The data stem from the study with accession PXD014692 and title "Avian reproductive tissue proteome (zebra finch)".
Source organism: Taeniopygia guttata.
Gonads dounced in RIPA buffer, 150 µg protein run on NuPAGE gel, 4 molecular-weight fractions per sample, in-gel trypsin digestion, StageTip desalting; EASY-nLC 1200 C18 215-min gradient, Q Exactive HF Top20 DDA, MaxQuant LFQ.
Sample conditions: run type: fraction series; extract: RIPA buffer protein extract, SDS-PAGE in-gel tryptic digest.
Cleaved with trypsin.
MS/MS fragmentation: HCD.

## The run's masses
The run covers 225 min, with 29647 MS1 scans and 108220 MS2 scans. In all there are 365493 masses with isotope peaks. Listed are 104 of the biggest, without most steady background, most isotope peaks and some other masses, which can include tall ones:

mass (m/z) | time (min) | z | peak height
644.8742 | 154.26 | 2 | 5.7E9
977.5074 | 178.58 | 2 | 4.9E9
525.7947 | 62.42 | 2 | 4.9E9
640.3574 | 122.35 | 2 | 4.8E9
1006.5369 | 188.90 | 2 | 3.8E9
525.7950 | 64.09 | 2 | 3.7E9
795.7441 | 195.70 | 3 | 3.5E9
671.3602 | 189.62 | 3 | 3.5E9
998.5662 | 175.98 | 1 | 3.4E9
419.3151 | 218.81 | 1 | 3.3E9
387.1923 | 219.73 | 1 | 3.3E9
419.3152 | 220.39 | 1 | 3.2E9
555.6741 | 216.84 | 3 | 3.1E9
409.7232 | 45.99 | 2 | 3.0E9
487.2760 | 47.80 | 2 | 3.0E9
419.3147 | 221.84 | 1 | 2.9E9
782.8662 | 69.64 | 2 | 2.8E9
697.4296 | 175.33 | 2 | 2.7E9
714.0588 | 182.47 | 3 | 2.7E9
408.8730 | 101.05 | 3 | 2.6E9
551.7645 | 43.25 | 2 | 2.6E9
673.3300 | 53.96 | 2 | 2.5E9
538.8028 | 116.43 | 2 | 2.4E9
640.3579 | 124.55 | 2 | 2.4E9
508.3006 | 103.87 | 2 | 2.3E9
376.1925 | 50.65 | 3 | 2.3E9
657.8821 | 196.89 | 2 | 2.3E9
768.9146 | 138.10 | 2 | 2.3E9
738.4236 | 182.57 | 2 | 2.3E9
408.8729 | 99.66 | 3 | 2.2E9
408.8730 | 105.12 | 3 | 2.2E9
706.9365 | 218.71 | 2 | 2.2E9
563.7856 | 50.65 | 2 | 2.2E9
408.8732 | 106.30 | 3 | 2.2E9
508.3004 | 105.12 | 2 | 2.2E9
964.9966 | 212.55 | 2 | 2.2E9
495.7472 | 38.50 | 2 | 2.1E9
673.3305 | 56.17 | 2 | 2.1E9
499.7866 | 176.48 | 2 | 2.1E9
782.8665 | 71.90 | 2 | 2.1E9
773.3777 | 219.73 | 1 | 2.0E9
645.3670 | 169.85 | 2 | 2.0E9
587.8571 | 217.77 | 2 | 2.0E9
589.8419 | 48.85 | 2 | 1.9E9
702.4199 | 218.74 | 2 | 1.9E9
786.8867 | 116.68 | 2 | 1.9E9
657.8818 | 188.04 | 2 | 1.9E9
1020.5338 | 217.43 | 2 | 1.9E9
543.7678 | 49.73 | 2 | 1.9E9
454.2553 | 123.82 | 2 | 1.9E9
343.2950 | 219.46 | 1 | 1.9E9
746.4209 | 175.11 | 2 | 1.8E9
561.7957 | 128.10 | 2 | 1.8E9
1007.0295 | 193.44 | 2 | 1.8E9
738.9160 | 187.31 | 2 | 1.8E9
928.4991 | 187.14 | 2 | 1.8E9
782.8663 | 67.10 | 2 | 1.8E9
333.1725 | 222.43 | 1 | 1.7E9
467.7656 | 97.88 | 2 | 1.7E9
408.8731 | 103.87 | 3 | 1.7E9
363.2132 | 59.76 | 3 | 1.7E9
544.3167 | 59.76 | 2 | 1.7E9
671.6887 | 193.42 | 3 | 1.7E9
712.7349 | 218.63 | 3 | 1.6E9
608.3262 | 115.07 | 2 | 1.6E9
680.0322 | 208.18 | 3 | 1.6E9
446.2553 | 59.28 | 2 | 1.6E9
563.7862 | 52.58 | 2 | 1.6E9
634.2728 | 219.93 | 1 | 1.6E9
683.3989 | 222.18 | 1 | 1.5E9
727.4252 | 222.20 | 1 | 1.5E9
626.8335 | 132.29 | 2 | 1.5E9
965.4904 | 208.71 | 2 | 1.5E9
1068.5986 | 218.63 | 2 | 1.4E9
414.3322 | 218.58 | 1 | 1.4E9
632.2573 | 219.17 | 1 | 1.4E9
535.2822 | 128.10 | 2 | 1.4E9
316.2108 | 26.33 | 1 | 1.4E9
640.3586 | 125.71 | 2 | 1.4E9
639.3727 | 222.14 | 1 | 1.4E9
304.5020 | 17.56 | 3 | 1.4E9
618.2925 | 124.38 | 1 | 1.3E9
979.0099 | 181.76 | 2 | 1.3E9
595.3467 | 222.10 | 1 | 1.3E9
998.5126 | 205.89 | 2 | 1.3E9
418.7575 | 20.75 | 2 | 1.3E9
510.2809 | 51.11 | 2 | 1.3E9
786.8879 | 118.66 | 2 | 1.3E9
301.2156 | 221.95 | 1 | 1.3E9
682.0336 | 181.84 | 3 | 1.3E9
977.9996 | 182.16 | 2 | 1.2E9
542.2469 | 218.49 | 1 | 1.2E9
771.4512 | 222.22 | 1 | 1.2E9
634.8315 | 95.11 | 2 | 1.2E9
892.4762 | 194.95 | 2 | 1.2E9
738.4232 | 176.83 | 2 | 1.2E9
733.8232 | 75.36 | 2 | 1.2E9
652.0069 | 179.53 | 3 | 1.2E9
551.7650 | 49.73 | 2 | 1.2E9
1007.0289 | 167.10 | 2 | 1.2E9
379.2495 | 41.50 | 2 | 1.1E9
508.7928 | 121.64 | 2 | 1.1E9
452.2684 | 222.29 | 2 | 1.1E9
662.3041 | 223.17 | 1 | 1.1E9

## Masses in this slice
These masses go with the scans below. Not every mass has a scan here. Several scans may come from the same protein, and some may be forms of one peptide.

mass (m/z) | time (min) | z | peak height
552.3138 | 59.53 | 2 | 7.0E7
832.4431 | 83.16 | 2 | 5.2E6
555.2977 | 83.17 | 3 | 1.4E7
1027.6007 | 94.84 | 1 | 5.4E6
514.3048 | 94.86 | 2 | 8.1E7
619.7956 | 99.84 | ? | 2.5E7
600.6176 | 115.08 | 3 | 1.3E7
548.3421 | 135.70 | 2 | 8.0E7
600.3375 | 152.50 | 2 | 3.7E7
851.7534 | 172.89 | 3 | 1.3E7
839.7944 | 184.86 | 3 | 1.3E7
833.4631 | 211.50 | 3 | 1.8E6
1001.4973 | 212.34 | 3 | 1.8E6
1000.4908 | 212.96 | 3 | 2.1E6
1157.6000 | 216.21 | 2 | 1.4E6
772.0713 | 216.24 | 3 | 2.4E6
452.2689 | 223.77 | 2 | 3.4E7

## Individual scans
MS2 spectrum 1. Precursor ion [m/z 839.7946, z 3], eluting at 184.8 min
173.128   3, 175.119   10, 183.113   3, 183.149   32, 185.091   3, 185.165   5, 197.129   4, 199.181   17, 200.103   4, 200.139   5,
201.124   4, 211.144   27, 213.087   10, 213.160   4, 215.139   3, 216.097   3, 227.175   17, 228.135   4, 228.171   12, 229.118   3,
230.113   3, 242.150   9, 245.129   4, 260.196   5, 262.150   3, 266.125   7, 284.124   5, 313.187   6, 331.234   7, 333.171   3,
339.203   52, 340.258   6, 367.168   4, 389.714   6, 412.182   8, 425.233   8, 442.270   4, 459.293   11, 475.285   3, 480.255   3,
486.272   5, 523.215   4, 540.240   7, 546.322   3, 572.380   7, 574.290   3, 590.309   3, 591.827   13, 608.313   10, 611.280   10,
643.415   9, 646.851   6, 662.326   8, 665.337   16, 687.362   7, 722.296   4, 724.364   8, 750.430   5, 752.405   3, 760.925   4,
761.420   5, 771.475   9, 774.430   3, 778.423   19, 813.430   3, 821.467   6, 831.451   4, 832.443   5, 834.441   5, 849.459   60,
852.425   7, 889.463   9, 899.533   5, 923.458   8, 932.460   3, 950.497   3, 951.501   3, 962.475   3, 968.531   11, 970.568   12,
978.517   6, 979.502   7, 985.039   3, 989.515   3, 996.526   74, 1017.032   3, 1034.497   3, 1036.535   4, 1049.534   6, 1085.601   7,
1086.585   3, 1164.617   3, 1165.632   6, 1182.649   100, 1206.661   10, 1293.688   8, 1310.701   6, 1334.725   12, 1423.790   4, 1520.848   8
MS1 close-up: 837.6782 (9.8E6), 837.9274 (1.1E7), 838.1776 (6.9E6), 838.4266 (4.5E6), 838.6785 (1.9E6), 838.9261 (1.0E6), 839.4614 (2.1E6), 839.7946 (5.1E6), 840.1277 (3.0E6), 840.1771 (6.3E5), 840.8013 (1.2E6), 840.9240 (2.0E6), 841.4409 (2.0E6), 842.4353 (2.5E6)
Ion assignments: 260.196: y2 | 331.234: y3 | 459.293: y4 | 572.380: y5 | 643.415: y6 | 771.475: y7 | 899.533: y8 | 970.568: y9 | 1085.601: y10 | 1182.649: y11 | 591.827: y11^2+ | 1310.701: y12 | 1423.790: y13 | 1520.848: y14 | 760.925: y14^2+ | 266.125: b2 | 367.168: b3 | 480.255: b4 | 608.313: b5 | 665.337: b6 | 333.171: b6^2+ | 778.423: b7 | 389.714: b7^2+ | 849.459: b8 | 425.233: b8^2+ | 996.526: b9 | 1206.661: b11 | 1334.725: b12 | 442.270: y4-NH3 | 1165.632: y11-NH3 | 1293.688: y12-NH3 | 646.851: y12-H2O^2+ | 752.405: y14-NH3^2+ | 590.309: b5-H2O | 831.451: b8-H2O | 978.517: b9-H2O | 979.502: b9-NH3 | 750.430: a7 | 821.467: a8 | 968.531: a9 | 183.149: int. PL-CO | 185.091: int. PD-CO | 197.129: int. TL-H2O | 200.103: int. AQ | 211.144: int. PL | 213.087: int. PD | 215.139: int. TL | 230.113: int. QT | 242.150: int. LQ | 245.129: int. FP | 284.124: int. PDA | 313.187: int. QAI | 339.203: int. PLQ | 412.182: int. QPDA | 486.272: int. FPLQ | 540.240: int. PDAQQ | 611.280: int. PDAQQA | 761.420: y14^2+ isotope
Call: HQTLQGLAFPLQPDAQQAIQALK with an M+1 precursor (almost certain)
From: Twinfilin actin binding protein 2 (TWF2, H0Z6S4)

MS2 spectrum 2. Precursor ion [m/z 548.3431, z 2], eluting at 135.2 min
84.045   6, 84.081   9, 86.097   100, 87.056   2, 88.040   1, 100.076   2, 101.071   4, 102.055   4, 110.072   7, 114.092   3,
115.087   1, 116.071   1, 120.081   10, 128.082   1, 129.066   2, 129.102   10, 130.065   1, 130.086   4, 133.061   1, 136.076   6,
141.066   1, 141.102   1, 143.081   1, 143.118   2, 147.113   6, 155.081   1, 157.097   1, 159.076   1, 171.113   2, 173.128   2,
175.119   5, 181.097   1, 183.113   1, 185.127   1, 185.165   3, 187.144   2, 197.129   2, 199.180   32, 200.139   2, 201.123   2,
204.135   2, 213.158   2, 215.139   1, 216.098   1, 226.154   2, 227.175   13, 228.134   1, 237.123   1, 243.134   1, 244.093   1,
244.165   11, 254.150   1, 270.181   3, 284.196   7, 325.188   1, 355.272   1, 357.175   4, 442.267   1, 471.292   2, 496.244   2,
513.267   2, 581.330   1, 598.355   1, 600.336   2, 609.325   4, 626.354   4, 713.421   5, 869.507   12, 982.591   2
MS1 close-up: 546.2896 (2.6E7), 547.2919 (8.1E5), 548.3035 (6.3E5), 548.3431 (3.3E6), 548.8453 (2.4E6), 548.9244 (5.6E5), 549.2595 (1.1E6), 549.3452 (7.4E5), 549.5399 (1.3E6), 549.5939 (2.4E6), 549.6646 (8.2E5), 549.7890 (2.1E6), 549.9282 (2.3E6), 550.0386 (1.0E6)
Ion assignments: 147.113: y1 | 244.165: y2 | 471.292: y4 | 600.336: y5 | 713.421: y6 | 869.507: y8 | 982.591: y9 | 227.175: b2 | 284.196: b3 | 129.102: y1-H2O | 130.086: y1-NH3 | 226.154: y2-H2O | 199.180: a2 | 143.118: int. LG-CO | 157.097: int. GV | 171.113: int. LG | 185.165: int. VL-CO | 200.139: int. NI-CO | 213.158: int. VL | 215.139: int. LE-CO | 216.098: int. EN-CO | 228.134: int. NI | 243.134: int. LE | 244.093: int. EN | 270.181: int. LGV | 325.188: int. NIP | 357.175: int. LEN | 84.045: immonium E-H2O | 84.081: immonium K-NH3 | 86.097: immonium L/I | 87.056: immonium N | 102.055: immonium E
Call: ILGVLENIPK (almost certain)
From: NADH dehydrogenase [ubiquinone] 1 alpha subcomplex subunit 5 (B5FYU0)

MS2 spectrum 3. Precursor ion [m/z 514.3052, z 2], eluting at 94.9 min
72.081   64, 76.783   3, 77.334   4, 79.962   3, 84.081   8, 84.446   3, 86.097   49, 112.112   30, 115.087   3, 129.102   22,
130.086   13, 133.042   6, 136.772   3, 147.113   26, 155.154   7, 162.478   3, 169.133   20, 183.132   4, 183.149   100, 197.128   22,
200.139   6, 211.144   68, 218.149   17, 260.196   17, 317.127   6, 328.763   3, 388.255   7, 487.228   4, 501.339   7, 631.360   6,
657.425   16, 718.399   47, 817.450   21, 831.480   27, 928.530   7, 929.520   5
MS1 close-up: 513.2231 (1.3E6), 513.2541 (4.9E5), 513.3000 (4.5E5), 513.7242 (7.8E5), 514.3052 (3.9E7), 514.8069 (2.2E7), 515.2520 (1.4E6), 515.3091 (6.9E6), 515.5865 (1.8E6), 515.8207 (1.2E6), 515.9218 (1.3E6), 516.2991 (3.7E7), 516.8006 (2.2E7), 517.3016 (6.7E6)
Ion assignments: 147.113: y1 | 260.196: y2 | 631.360: y5 | 718.399: y6 | 831.480: y7 | 928.530: y8 | 197.128: b2 | 129.102: y1-H2O | 130.086: y1-NH3 | 169.133: a2 | 183.149: int. PL-CO | 211.144: int. PL | 72.081: immonium V | 84.081: immonium K-NH3 | 86.097: immonium L/I
Call: VPLSLEEIK (almost certain)
From: Nucleophosmin (B5G0J2)

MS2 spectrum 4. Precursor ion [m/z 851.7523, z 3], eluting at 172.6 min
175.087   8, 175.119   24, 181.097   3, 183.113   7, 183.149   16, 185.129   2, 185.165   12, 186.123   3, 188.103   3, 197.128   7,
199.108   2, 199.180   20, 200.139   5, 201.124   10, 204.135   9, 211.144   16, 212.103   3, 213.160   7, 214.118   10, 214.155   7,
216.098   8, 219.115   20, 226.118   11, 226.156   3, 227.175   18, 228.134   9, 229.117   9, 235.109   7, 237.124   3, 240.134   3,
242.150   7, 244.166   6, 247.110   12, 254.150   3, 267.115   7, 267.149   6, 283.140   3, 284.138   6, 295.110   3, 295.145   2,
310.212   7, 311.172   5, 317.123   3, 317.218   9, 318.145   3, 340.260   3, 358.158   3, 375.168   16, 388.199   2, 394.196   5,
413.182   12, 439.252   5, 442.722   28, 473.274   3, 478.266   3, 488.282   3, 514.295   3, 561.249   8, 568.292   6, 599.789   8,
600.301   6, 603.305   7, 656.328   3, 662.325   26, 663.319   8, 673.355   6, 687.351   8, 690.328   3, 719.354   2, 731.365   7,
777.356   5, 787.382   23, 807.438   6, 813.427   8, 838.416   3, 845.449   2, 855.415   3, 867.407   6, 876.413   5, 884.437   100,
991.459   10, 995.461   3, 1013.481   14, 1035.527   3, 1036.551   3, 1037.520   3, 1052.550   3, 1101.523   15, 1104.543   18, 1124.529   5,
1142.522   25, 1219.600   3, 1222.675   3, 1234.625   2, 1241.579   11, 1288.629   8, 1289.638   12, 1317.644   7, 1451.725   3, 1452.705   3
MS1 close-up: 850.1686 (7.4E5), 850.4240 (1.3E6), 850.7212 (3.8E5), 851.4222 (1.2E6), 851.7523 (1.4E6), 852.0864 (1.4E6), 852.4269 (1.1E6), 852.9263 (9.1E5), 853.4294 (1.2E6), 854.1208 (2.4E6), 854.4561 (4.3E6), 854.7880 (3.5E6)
Ion assignments: 175.119: y1 | 603.305: y4 | 690.328: y5 | 787.382: y6 | 394.196: y6^2+ | 884.437: y7 | 442.722: y7^2+ | 1013.481: y8 | 1142.522: y9 | 1241.579: y10 | 1451.725: y12 | 247.110: b2 | 375.168: b3 | 561.249: b4 | 1101.523: b8 | 599.789: b9^2+ | 656.328: b10^2+ | 867.407: y7-NH3 | 995.461: y8-H2O | 183.113: b2-CH4SO | 311.172: b3-CH4SO | 1037.520: b8-CH4SO | 219.115: a2 | 183.149: int. PL-CO | 185.165: int. LV-CO | 200.139: int. VQ-CO | 201.124: int. VE-CO | 211.144: int. PL | 213.160: int. LV | 226.156: int. KP | 228.134: int. VQ | 229.117: int. VE | 284.138: int. PW | 310.212: int. PLV | 358.158: int. VEE | 413.182: int. PWE | 439.252: int. EPLV
Call: M(ox)VQWKPWEPLVEEPPSNQWR with an M+1 precursor (almost certain)
From: NADH dehydrogenase [ubiquinone] 1 alpha subcomplex subunit 5 (B5FYU0)

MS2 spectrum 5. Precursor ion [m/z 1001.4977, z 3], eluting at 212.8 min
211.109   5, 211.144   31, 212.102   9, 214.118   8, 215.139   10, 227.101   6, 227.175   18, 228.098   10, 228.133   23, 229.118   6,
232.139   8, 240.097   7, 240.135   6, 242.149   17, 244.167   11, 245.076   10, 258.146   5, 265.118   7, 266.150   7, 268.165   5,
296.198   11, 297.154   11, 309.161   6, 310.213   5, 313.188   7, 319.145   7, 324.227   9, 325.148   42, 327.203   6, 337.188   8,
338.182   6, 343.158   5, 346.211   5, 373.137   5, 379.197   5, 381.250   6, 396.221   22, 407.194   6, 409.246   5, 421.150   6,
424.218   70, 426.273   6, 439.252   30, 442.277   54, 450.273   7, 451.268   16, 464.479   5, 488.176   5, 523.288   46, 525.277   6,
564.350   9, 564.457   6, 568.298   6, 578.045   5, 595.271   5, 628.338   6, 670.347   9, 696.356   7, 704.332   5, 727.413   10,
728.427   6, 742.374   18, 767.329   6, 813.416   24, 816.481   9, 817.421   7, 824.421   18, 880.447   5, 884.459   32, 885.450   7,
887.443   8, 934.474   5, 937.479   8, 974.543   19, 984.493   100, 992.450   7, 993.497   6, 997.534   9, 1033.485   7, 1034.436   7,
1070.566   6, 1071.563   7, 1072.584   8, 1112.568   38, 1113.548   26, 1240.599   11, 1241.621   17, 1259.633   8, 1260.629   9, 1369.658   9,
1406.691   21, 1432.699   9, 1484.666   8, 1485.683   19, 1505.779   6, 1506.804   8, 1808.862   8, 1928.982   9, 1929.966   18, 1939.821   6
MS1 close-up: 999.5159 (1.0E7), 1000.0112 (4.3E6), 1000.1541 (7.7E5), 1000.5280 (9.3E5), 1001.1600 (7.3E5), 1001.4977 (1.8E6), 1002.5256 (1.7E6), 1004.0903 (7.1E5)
Ion assignments: 338.182: y2 | 451.268: y3 | 564.350: y4 | 727.413: y5 | 887.443: y6 | 984.493: y7 | 1112.568: y8 | 1240.599: y9 | 1369.658: y10 | 1484.666: y11 | 488.176: b4
Call: WDADYDTLVLPLLDEQQPC(cam)YLLYR with an M+3 precursor (highly likely)
From: Twinfilin actin binding protein 2 (TWF2, H0Z6S4)

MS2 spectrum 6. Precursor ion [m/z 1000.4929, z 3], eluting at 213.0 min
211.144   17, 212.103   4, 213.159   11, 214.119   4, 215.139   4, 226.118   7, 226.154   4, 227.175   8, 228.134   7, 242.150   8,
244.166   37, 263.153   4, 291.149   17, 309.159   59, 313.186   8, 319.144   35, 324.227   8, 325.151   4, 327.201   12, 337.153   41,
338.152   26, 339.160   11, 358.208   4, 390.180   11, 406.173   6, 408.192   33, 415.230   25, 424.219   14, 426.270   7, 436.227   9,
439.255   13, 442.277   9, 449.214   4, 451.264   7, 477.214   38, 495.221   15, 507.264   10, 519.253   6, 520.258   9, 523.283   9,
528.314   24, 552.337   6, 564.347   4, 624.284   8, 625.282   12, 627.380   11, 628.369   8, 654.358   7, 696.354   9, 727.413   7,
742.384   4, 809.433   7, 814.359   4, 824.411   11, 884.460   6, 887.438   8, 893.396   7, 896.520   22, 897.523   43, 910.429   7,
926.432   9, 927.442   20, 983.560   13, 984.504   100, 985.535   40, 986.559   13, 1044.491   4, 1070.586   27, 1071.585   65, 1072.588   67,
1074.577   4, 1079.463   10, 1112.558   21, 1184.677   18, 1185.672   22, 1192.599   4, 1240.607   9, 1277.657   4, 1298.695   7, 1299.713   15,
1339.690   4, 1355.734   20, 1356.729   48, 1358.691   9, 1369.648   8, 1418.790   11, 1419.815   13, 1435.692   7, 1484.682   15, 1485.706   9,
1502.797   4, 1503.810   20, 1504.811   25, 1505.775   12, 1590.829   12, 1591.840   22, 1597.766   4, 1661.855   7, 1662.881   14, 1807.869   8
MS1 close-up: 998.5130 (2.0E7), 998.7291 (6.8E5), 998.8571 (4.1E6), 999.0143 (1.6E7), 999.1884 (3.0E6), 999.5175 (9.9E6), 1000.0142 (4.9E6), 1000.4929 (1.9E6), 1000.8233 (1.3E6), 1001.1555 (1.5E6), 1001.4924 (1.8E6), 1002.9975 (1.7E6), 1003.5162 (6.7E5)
Ion assignments: 451.264: y3 | 564.347: y4 | 727.413: y5 | 887.438: y6 | 984.504: y7 | 1112.558: y8 | 1240.607: y9 | 1369.648: y10 | 1484.682: y11 | 1597.766: y12 | 1807.869: y14 | 1079.463: b9
Call: WDADYDTLVLPLLDEQQPC(cam)YLLYR (highly likely)
From: Twinfilin actin binding protein 2 (TWF2, H0Z6S4)

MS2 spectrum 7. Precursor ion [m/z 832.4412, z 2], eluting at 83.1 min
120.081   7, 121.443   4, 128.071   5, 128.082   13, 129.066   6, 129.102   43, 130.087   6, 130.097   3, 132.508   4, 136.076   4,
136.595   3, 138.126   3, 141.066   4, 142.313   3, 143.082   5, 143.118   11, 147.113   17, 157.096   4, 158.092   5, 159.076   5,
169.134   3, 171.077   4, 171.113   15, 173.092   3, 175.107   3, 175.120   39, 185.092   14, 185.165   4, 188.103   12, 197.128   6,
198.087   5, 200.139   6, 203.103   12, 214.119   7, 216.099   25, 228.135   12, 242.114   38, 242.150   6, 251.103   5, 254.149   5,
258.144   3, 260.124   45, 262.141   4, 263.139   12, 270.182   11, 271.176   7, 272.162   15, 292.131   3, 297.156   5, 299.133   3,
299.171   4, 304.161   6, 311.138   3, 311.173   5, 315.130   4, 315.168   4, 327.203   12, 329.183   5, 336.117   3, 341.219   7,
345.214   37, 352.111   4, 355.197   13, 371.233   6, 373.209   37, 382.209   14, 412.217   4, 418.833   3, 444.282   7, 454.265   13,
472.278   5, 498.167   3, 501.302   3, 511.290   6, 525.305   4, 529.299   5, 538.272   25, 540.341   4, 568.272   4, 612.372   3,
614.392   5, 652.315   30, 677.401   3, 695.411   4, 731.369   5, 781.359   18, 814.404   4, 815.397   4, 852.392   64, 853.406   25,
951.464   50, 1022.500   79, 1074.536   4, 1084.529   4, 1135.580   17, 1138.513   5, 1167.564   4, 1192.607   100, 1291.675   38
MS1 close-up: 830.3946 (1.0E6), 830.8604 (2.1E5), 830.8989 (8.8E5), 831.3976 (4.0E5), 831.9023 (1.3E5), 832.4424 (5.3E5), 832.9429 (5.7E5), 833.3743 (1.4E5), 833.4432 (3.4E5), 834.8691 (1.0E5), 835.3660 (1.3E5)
Ion assignments: 175.120: y1 | 304.161: y2 | 538.272: y4 | 652.315: y5 | 781.359: y6 | 852.392: y7 | 951.464: y8 | 1022.500: y9 | 1135.580: y10 | 1192.607: y11 | 1291.675: y12 | 203.103: b2 | 260.124: b3 | 373.209: b4 | 472.278: b5 | 529.299: b6 | 158.092: y1-NH3 | 185.092: b2-H2O | 242.114: b3-H2O | 355.197: b4-H2O | 454.265: b5-H2O | 511.290: b6-H2O | 695.411: b8-H2O | 175.107: a2 | 345.214: a4 | 444.282: a5 | 501.302: a6 | 129.102: int. VG-CO | 141.066: int. TG-H2O | 143.118: int. GL-CO | 157.096: int. VG | 159.076: int. TG | 171.113: int. GL | 242.150: int. GLA | 254.149: int. TGL-H2O | 270.182: int. GLV | 272.162: int. TGL | 315.130: int. AEN | 327.203: int. GLVG | 341.219: int. VGLA
Call: TTGLVGLAVAENPHER (almost certain)
From: NADH dehydrogenase [ubiquinone] 1 alpha subcomplex subunit 5 (B5FYU0)

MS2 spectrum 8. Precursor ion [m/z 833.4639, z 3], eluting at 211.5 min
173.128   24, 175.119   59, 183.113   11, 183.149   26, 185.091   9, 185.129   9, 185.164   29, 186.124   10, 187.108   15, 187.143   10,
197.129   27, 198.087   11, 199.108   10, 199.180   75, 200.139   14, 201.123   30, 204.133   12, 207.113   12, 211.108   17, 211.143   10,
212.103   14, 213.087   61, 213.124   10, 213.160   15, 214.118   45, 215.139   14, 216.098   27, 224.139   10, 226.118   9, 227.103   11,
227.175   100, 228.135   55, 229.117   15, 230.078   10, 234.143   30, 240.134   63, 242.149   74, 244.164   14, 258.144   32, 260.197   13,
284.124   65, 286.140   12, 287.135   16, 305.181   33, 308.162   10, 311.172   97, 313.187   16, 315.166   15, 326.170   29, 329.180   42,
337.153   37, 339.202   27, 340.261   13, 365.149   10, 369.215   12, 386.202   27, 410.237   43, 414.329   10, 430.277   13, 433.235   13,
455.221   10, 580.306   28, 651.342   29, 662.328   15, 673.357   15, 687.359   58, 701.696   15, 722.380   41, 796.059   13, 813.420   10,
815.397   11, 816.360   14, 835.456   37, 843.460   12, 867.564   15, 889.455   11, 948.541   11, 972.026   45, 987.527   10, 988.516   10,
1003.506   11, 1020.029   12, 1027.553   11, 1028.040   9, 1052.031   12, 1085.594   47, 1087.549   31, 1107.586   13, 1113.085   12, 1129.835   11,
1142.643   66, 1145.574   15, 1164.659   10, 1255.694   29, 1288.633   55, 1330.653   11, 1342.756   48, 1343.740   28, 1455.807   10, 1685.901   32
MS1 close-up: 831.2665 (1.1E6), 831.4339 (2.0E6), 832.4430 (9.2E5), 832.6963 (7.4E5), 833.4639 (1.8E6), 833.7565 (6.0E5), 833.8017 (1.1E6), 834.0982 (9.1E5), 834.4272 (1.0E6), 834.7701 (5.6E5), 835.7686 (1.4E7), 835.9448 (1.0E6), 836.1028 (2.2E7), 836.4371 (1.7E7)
Ion assignments: 234.143: y2 | 305.181: y3 | 433.235: y4 | 580.306: y5 | 651.342: y6 | 326.170: y6^2+ | 722.380: y7 | 835.456: y8 | 948.541: y9 | 1085.594: y10 | 1142.643: y11 | 1255.694: y12 | 1342.756: y13 | 1455.807: y14 | 1685.901: y16 | 843.460: y16^2+ | 972.026: y19^2+ | 242.149: b3 | 329.180: b4 | 1027.553: y20-NH3^2+ | 224.139: b3-H2O | 311.172: b4-H2O | 410.237: b5-H2O | 240.134: int. VAS-H2O | 258.144: int. VAS | 287.135: int. QSA | 315.166: int. SVQ | 386.202: int. ASVQ
Call: AVASVQSAVTELSLGHLLAAFQASK (highly likely)
From: Phosphatidylinositol glycan anchor biosynthesis class S (PIGS, H0Z6K3)

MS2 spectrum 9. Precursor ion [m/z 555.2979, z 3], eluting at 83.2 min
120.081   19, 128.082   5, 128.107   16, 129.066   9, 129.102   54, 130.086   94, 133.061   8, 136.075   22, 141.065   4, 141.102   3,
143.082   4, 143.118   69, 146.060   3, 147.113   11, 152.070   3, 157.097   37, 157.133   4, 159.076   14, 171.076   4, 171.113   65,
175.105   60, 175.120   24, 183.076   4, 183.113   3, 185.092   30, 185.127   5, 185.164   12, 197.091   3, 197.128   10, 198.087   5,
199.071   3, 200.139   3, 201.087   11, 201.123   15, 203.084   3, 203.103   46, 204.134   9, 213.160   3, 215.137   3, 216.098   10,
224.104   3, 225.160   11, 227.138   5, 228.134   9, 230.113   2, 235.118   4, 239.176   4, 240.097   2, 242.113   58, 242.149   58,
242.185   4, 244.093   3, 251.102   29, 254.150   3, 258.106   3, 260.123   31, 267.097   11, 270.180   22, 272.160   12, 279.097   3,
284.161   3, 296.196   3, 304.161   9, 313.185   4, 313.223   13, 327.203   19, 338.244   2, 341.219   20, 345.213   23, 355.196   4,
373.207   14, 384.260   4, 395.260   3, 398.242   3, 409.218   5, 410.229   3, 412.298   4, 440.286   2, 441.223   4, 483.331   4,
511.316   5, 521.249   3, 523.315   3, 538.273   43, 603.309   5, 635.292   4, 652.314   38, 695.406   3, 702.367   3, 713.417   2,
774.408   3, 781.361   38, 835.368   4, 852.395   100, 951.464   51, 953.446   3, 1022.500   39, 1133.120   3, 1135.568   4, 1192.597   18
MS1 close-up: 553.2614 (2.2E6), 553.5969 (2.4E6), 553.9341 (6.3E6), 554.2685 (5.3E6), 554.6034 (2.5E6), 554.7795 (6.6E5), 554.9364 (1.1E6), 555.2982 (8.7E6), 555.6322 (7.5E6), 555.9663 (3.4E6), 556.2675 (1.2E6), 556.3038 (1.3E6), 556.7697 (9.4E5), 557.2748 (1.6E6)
Same neutral mass as scan 7, in a different charge state and at about the same time. Recurring here: scan 7's y2, y4, y5, y6, y7, y8, y9 and y11.
Ion assignments: 175.120: y1 | 304.161: y2 | 441.223: y3 | 538.273: y4 | 652.314: y5 | 781.361: y6 | 852.395: y7 | 951.464: y8 | 1022.500: y9 | 1192.597: y11 | 203.103: b2 | 260.123: b3 | 373.207: b4 | 713.417: b8 | 521.249: y4-NH3 | 635.292: y5-NH3 | 835.368: y7-NH3 | 185.092: b2-H2O | 242.113: b3-H2O | 355.196: b4-H2O | 695.406: b8-H2O | 175.105: a2 | 345.213: a4 | 129.102: int. VG-CO | 141.065: int. TG-H2O | 143.118: int. GL-CO | 157.097: int. VG | 157.133: int. LA-CO | 159.076: int. TG | 171.113: int. GL | 183.076: int. AE-H2O | 185.127: int. LA | 185.164: int. LV-CO | 201.087: int. AE | 213.160: int. LV | 216.098: int. EN-CO | 235.118: int. PH | 242.149: int. GLA | 244.093: int. EN | 254.150: int. TGL-H2O | 270.180: int. GLV | 272.160: int. TGL | 327.203: int. GLVG | 341.219: int. VGLA
Call: TTGLVGLAVAENPHER (almost certain)
From: NADH dehydrogenase [ubiquinone] 1 alpha subcomplex subunit 5 (B5FYU0)

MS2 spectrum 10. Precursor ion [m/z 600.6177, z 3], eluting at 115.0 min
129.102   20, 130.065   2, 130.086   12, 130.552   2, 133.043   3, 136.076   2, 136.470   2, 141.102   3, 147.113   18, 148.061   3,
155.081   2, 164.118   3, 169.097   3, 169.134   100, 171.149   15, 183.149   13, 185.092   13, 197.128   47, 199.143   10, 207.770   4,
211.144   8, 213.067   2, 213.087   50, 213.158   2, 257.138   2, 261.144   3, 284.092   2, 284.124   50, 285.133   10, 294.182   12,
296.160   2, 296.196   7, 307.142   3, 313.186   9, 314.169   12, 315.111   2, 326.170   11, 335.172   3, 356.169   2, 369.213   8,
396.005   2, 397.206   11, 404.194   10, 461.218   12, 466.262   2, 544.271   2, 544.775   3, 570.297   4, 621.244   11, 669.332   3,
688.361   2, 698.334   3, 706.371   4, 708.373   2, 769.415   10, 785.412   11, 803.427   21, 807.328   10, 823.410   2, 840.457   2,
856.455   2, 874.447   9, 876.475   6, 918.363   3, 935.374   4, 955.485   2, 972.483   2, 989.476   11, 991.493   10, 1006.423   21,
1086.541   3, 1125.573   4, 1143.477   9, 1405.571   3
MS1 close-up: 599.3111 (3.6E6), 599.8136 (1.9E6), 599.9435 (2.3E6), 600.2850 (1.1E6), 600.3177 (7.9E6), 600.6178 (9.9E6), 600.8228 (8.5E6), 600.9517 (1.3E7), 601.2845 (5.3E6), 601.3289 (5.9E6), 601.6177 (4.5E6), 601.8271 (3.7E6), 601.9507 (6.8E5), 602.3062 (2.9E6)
Ion assignments: 147.113: y1 | 307.142: y2 | 404.194: y3 | 461.218: y4 | 621.244: y5 | 807.328: y6 | 935.374: y7 | 1006.423: y8 | 1143.477: y9 | 1405.571: y11 | 197.128: b2 | 296.196: b3 | 129.102: y1-H2O | 130.086: y1-NH3 | 918.363: y7-NH3 | 169.134: a2 | 314.169: int. VVD | 315.111: int. C(cam)GP | 356.169: int. FHA | 133.043: immonium C(cam)
Call: PVVVDFHAQWC(cam)GPC(cam)K (almost certain)
From: Thioredoxin, mitochondrial (B5G0B1)

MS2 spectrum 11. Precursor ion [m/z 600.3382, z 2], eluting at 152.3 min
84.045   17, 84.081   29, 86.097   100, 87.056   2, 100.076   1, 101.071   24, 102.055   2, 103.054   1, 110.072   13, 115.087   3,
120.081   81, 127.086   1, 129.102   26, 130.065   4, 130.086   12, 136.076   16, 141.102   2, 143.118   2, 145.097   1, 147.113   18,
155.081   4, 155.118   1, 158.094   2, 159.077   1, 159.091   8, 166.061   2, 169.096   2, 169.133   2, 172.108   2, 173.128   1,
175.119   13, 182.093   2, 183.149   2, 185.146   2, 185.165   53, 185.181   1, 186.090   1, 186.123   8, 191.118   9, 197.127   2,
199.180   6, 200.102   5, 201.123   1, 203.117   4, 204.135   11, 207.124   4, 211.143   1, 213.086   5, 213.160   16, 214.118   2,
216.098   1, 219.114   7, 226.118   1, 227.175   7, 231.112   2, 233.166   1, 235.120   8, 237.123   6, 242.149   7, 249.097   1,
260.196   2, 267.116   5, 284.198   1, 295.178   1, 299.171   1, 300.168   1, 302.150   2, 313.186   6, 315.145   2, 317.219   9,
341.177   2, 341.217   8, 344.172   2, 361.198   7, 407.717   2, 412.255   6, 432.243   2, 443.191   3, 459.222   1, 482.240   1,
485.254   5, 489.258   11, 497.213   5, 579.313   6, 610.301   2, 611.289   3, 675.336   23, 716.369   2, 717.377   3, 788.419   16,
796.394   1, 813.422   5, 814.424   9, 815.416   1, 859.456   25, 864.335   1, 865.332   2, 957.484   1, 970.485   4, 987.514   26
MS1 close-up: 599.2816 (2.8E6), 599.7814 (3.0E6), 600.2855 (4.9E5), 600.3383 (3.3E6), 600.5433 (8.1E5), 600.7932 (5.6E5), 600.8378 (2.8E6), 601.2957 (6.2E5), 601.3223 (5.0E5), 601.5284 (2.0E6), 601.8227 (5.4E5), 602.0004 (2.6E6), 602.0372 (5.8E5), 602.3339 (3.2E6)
Ion assignments: 175.119: y1 | 361.198: y2 | 489.258: y3 | 675.336: y4 | 788.419: y5 | 859.456: y6 | 987.514: y7 | 213.160: b2 | 341.217: b3 | 412.255: b4 | 158.094: y1-NH3 | 344.172: y2-NH3 | 970.485: y7-NH3 | 185.165: a2 | 172.108: int. QA-CO | 200.102: int. QA | 242.149: int. IQ | 300.168: int. LW | 313.186: int. IQA | 315.145: int. WQ | 84.045: immonium Q-NH3 | 86.097: immonium L/I | 101.071: immonium Q | 159.091: immonium W
Call: VIQALWQWR (almost certain)
From: Nucleophosmin (B5G0J2)

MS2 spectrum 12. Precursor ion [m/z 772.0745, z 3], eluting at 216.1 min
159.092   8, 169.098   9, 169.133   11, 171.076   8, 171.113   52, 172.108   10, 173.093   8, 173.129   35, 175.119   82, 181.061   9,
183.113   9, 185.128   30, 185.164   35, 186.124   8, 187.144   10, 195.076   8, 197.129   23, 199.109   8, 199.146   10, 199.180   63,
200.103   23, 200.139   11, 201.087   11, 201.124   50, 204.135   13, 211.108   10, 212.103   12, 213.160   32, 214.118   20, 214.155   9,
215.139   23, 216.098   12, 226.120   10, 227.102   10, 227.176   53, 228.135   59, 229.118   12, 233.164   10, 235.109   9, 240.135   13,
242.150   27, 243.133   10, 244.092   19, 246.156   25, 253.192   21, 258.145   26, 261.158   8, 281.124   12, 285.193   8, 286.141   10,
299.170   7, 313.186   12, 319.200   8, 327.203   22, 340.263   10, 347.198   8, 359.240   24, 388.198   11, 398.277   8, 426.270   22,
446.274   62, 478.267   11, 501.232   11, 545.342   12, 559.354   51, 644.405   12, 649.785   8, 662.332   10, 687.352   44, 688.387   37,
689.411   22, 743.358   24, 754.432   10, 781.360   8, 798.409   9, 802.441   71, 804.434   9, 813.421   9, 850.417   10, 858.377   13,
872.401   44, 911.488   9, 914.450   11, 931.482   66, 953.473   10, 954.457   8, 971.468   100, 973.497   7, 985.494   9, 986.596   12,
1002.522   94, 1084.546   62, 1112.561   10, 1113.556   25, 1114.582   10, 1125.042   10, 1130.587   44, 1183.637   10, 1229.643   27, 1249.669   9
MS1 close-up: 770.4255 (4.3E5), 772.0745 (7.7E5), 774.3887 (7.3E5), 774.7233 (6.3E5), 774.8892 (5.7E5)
Ion assignments: 175.119: y1 | 246.156: y2 | 359.240: y3 | 446.274: y4 | 559.354: y5 | 802.441: y7 | 931.482: y8 | 1002.522: y9 | 1130.587: y10 | 1229.643: y11 | 228.135: b2 | 501.232: b5 | 743.358: b7 | 872.401: b8 | 971.468: b9 | 1084.546: b10 | 1183.637: b11 | 914.450: y8-NH3 | 985.494: y9-NH3 | 1112.561: y10-H2O | 1113.556: y10-NH3 | 211.108: b2-NH3 | 200.139: a2 | 172.108: int. QA-CO | 173.093: int. AE-CO | 173.129: int. LS-CO | 183.113: int. LS-H2O | 185.128: int. LA | 185.164: int. VI-CO | 200.103: int. QA | 201.087: int. AE | 201.124: int. LS | 213.160: int. VI | 215.139: int. Q(deam)I-CO | 216.098: int. EN-CO | 229.118: int. EV | 243.133: int. Q(deam)I | 244.092: int. EN | 299.170: int. VQA
Call: LNSGQ(deam)IEEVIVQAENELSLAR with an M+1 precursor (more likely than not) or LN(deam)SGQIEEVIVQAENELSLAR with an M+1 precursor (less likely)
From: NADH dehydrogenase [ubiquinone] 1 alpha subcomplex subunit 5 (B5FYU0)

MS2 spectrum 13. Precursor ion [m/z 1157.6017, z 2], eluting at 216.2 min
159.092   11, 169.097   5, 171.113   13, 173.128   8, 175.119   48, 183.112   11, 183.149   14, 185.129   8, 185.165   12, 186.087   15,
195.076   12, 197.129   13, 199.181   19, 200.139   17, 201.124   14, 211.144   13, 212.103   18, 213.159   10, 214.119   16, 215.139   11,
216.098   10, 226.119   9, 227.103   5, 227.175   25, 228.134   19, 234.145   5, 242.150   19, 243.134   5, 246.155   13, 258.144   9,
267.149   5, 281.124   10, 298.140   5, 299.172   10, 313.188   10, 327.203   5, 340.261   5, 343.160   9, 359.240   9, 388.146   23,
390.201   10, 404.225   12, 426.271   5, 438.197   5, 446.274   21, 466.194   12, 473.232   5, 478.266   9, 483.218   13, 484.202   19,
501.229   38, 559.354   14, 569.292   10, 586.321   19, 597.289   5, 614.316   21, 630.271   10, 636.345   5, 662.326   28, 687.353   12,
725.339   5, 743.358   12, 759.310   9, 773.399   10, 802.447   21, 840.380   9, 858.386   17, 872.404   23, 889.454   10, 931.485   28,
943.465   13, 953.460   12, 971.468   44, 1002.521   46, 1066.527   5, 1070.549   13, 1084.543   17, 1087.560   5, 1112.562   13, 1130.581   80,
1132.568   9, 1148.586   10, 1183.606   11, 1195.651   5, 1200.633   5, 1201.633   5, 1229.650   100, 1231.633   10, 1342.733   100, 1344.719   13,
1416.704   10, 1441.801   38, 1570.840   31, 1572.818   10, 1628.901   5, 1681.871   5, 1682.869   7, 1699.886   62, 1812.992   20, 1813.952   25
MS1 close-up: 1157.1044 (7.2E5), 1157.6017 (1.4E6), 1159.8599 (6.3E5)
Ion assignments: 175.119: y1 | 246.155: y2 | 359.240: y3 | 446.274: y4 | 559.354: y5 | 802.447: y7 | 931.485: y8 | 1002.521: y9 | 1130.581: y10 | 1229.650: y11 | 1342.733: y12 | 1441.801: y13 | 1570.840: y14 | 1699.886: y15 | 501.229: b5 | 614.316: b6 | 743.358: b7 | 872.404: b8 | 971.468: b9 | 1084.543: b10 | 1112.562: y10-H2O | 1681.871: y15-H2O | 1682.869: y15-NH3 | 298.140: b3-H2O | 483.218: b5-H2O | 484.202: b5-NH3 | 597.289: b6-NH3 | 725.339: b7-H2O | 953.460: b9-H2O | 201.124: a2 | 473.232: a5 | 586.321: a6 | 1148.586: precursor-NH3^2+ | 185.129: int. LA | 185.165: int. VI-CO | 186.087: int. GQ | 200.139: int. VQ-CO | 213.159: int. VI | 215.139: int. IE-CO | 228.134: int. VQ | 242.150: int. QI | 243.134: int. IE | 299.172: int. GQI | 388.146: int. N(deam)SGQ
Call: LN(deam)SGQIEEVIVQAENELSLAR with an M+1 precursor (more likely than not) or LNSGQ(deam)IEEVIVQAENELSLAR with an M+1 precursor (less likely)
From: NADH dehydrogenase [ubiquinone] 1 alpha subcomplex subunit 5 (B5FYU0)

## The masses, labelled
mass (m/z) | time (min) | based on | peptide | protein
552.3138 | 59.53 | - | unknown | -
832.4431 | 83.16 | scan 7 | TTGLVGLAVAENPHER | NADH dehydrogenase [ubiquinone] 1 alpha subcomplex subunit 5 (B5FYU0)
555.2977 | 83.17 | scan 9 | TTGLVGLAVAENPHER | NADH dehydrogenase [ubiquinone] 1 alpha subcomplex subunit 5 (B5FYU0)
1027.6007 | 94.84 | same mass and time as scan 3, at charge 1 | VPLSLEEIK | Nucleophosmin (B5G0J2)
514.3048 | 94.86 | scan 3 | VPLSLEEIK | Nucleophosmin (B5G0J2)
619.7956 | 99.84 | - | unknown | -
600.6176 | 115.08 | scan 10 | PVVVDFHAQWC(cam)GPC(cam)K | Thioredoxin, mitochondrial (B5G0B1)
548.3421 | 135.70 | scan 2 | ILGVLENIPK | NADH dehydrogenase [ubiquinone] 1 alpha subcomplex subunit 5 (B5FYU0)
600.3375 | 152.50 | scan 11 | VIQALWQWR | Nucleophosmin (B5G0J2)
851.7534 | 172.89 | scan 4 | M(ox)VQWKPWEPLVEEPPSNQWR with an M+1 precursor | NADH dehydrogenase [ubiquinone] 1 alpha subcomplex subunit 5 (B5FYU0)
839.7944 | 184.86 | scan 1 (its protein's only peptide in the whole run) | HQTLQGLAFPLQPDAQQAIQALK with an M+1 precursor | TWF2 (rests on one peptide)
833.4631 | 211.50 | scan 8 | AVASVQSAVTELSLGHLLAAFQASK | PIGS
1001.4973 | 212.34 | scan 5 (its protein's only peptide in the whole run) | WDADYDTLVLPLLDEQQPC(cam)YLLYR with an M+3 precursor | TWF2 (rests on one peptide)
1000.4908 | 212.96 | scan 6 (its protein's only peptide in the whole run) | WDADYDTLVLPLLDEQQPC(cam)YLLYR | TWF2 (rests on one peptide)
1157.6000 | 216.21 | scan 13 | LN(deam)SGQIEEVIVQAENELSLAR with an M+1 precursor (uncertain) | NADH dehydrogenase [ubiquinone] 1 alpha subcomplex subunit 5 (B5FYU0)
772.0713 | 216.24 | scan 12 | LNSGQ(deam)IEEVIVQAENELSLAR with an M+1 precursor (uncertain) | NADH dehydrogenase [ubiquinone] 1 alpha subcomplex subunit 5 (B5FYU0)
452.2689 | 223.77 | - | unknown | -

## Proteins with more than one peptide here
- Scans 1, 5 and 6: 2 peptides of Twinfilin actin binding protein 2 (TWF2, H0Z6S4). These scans cover residues 104-127 and 238-260 of its 415 residues.
- Scans 2, 4, 7, 9, 12 and 13: 4 peptides of NADH dehydrogenase [ubiquinone] 1 alpha subcomplex subunit 5 (B5FYU0). These scans cover residues 8-23, 31-40, 72-92 and 94-113 of its 116 residues.
- Scans 3 and 11: 2 peptides of Nucleophosmin (B5G0J2). These scans cover residues 238-246 and 281-289 of its 292 residues.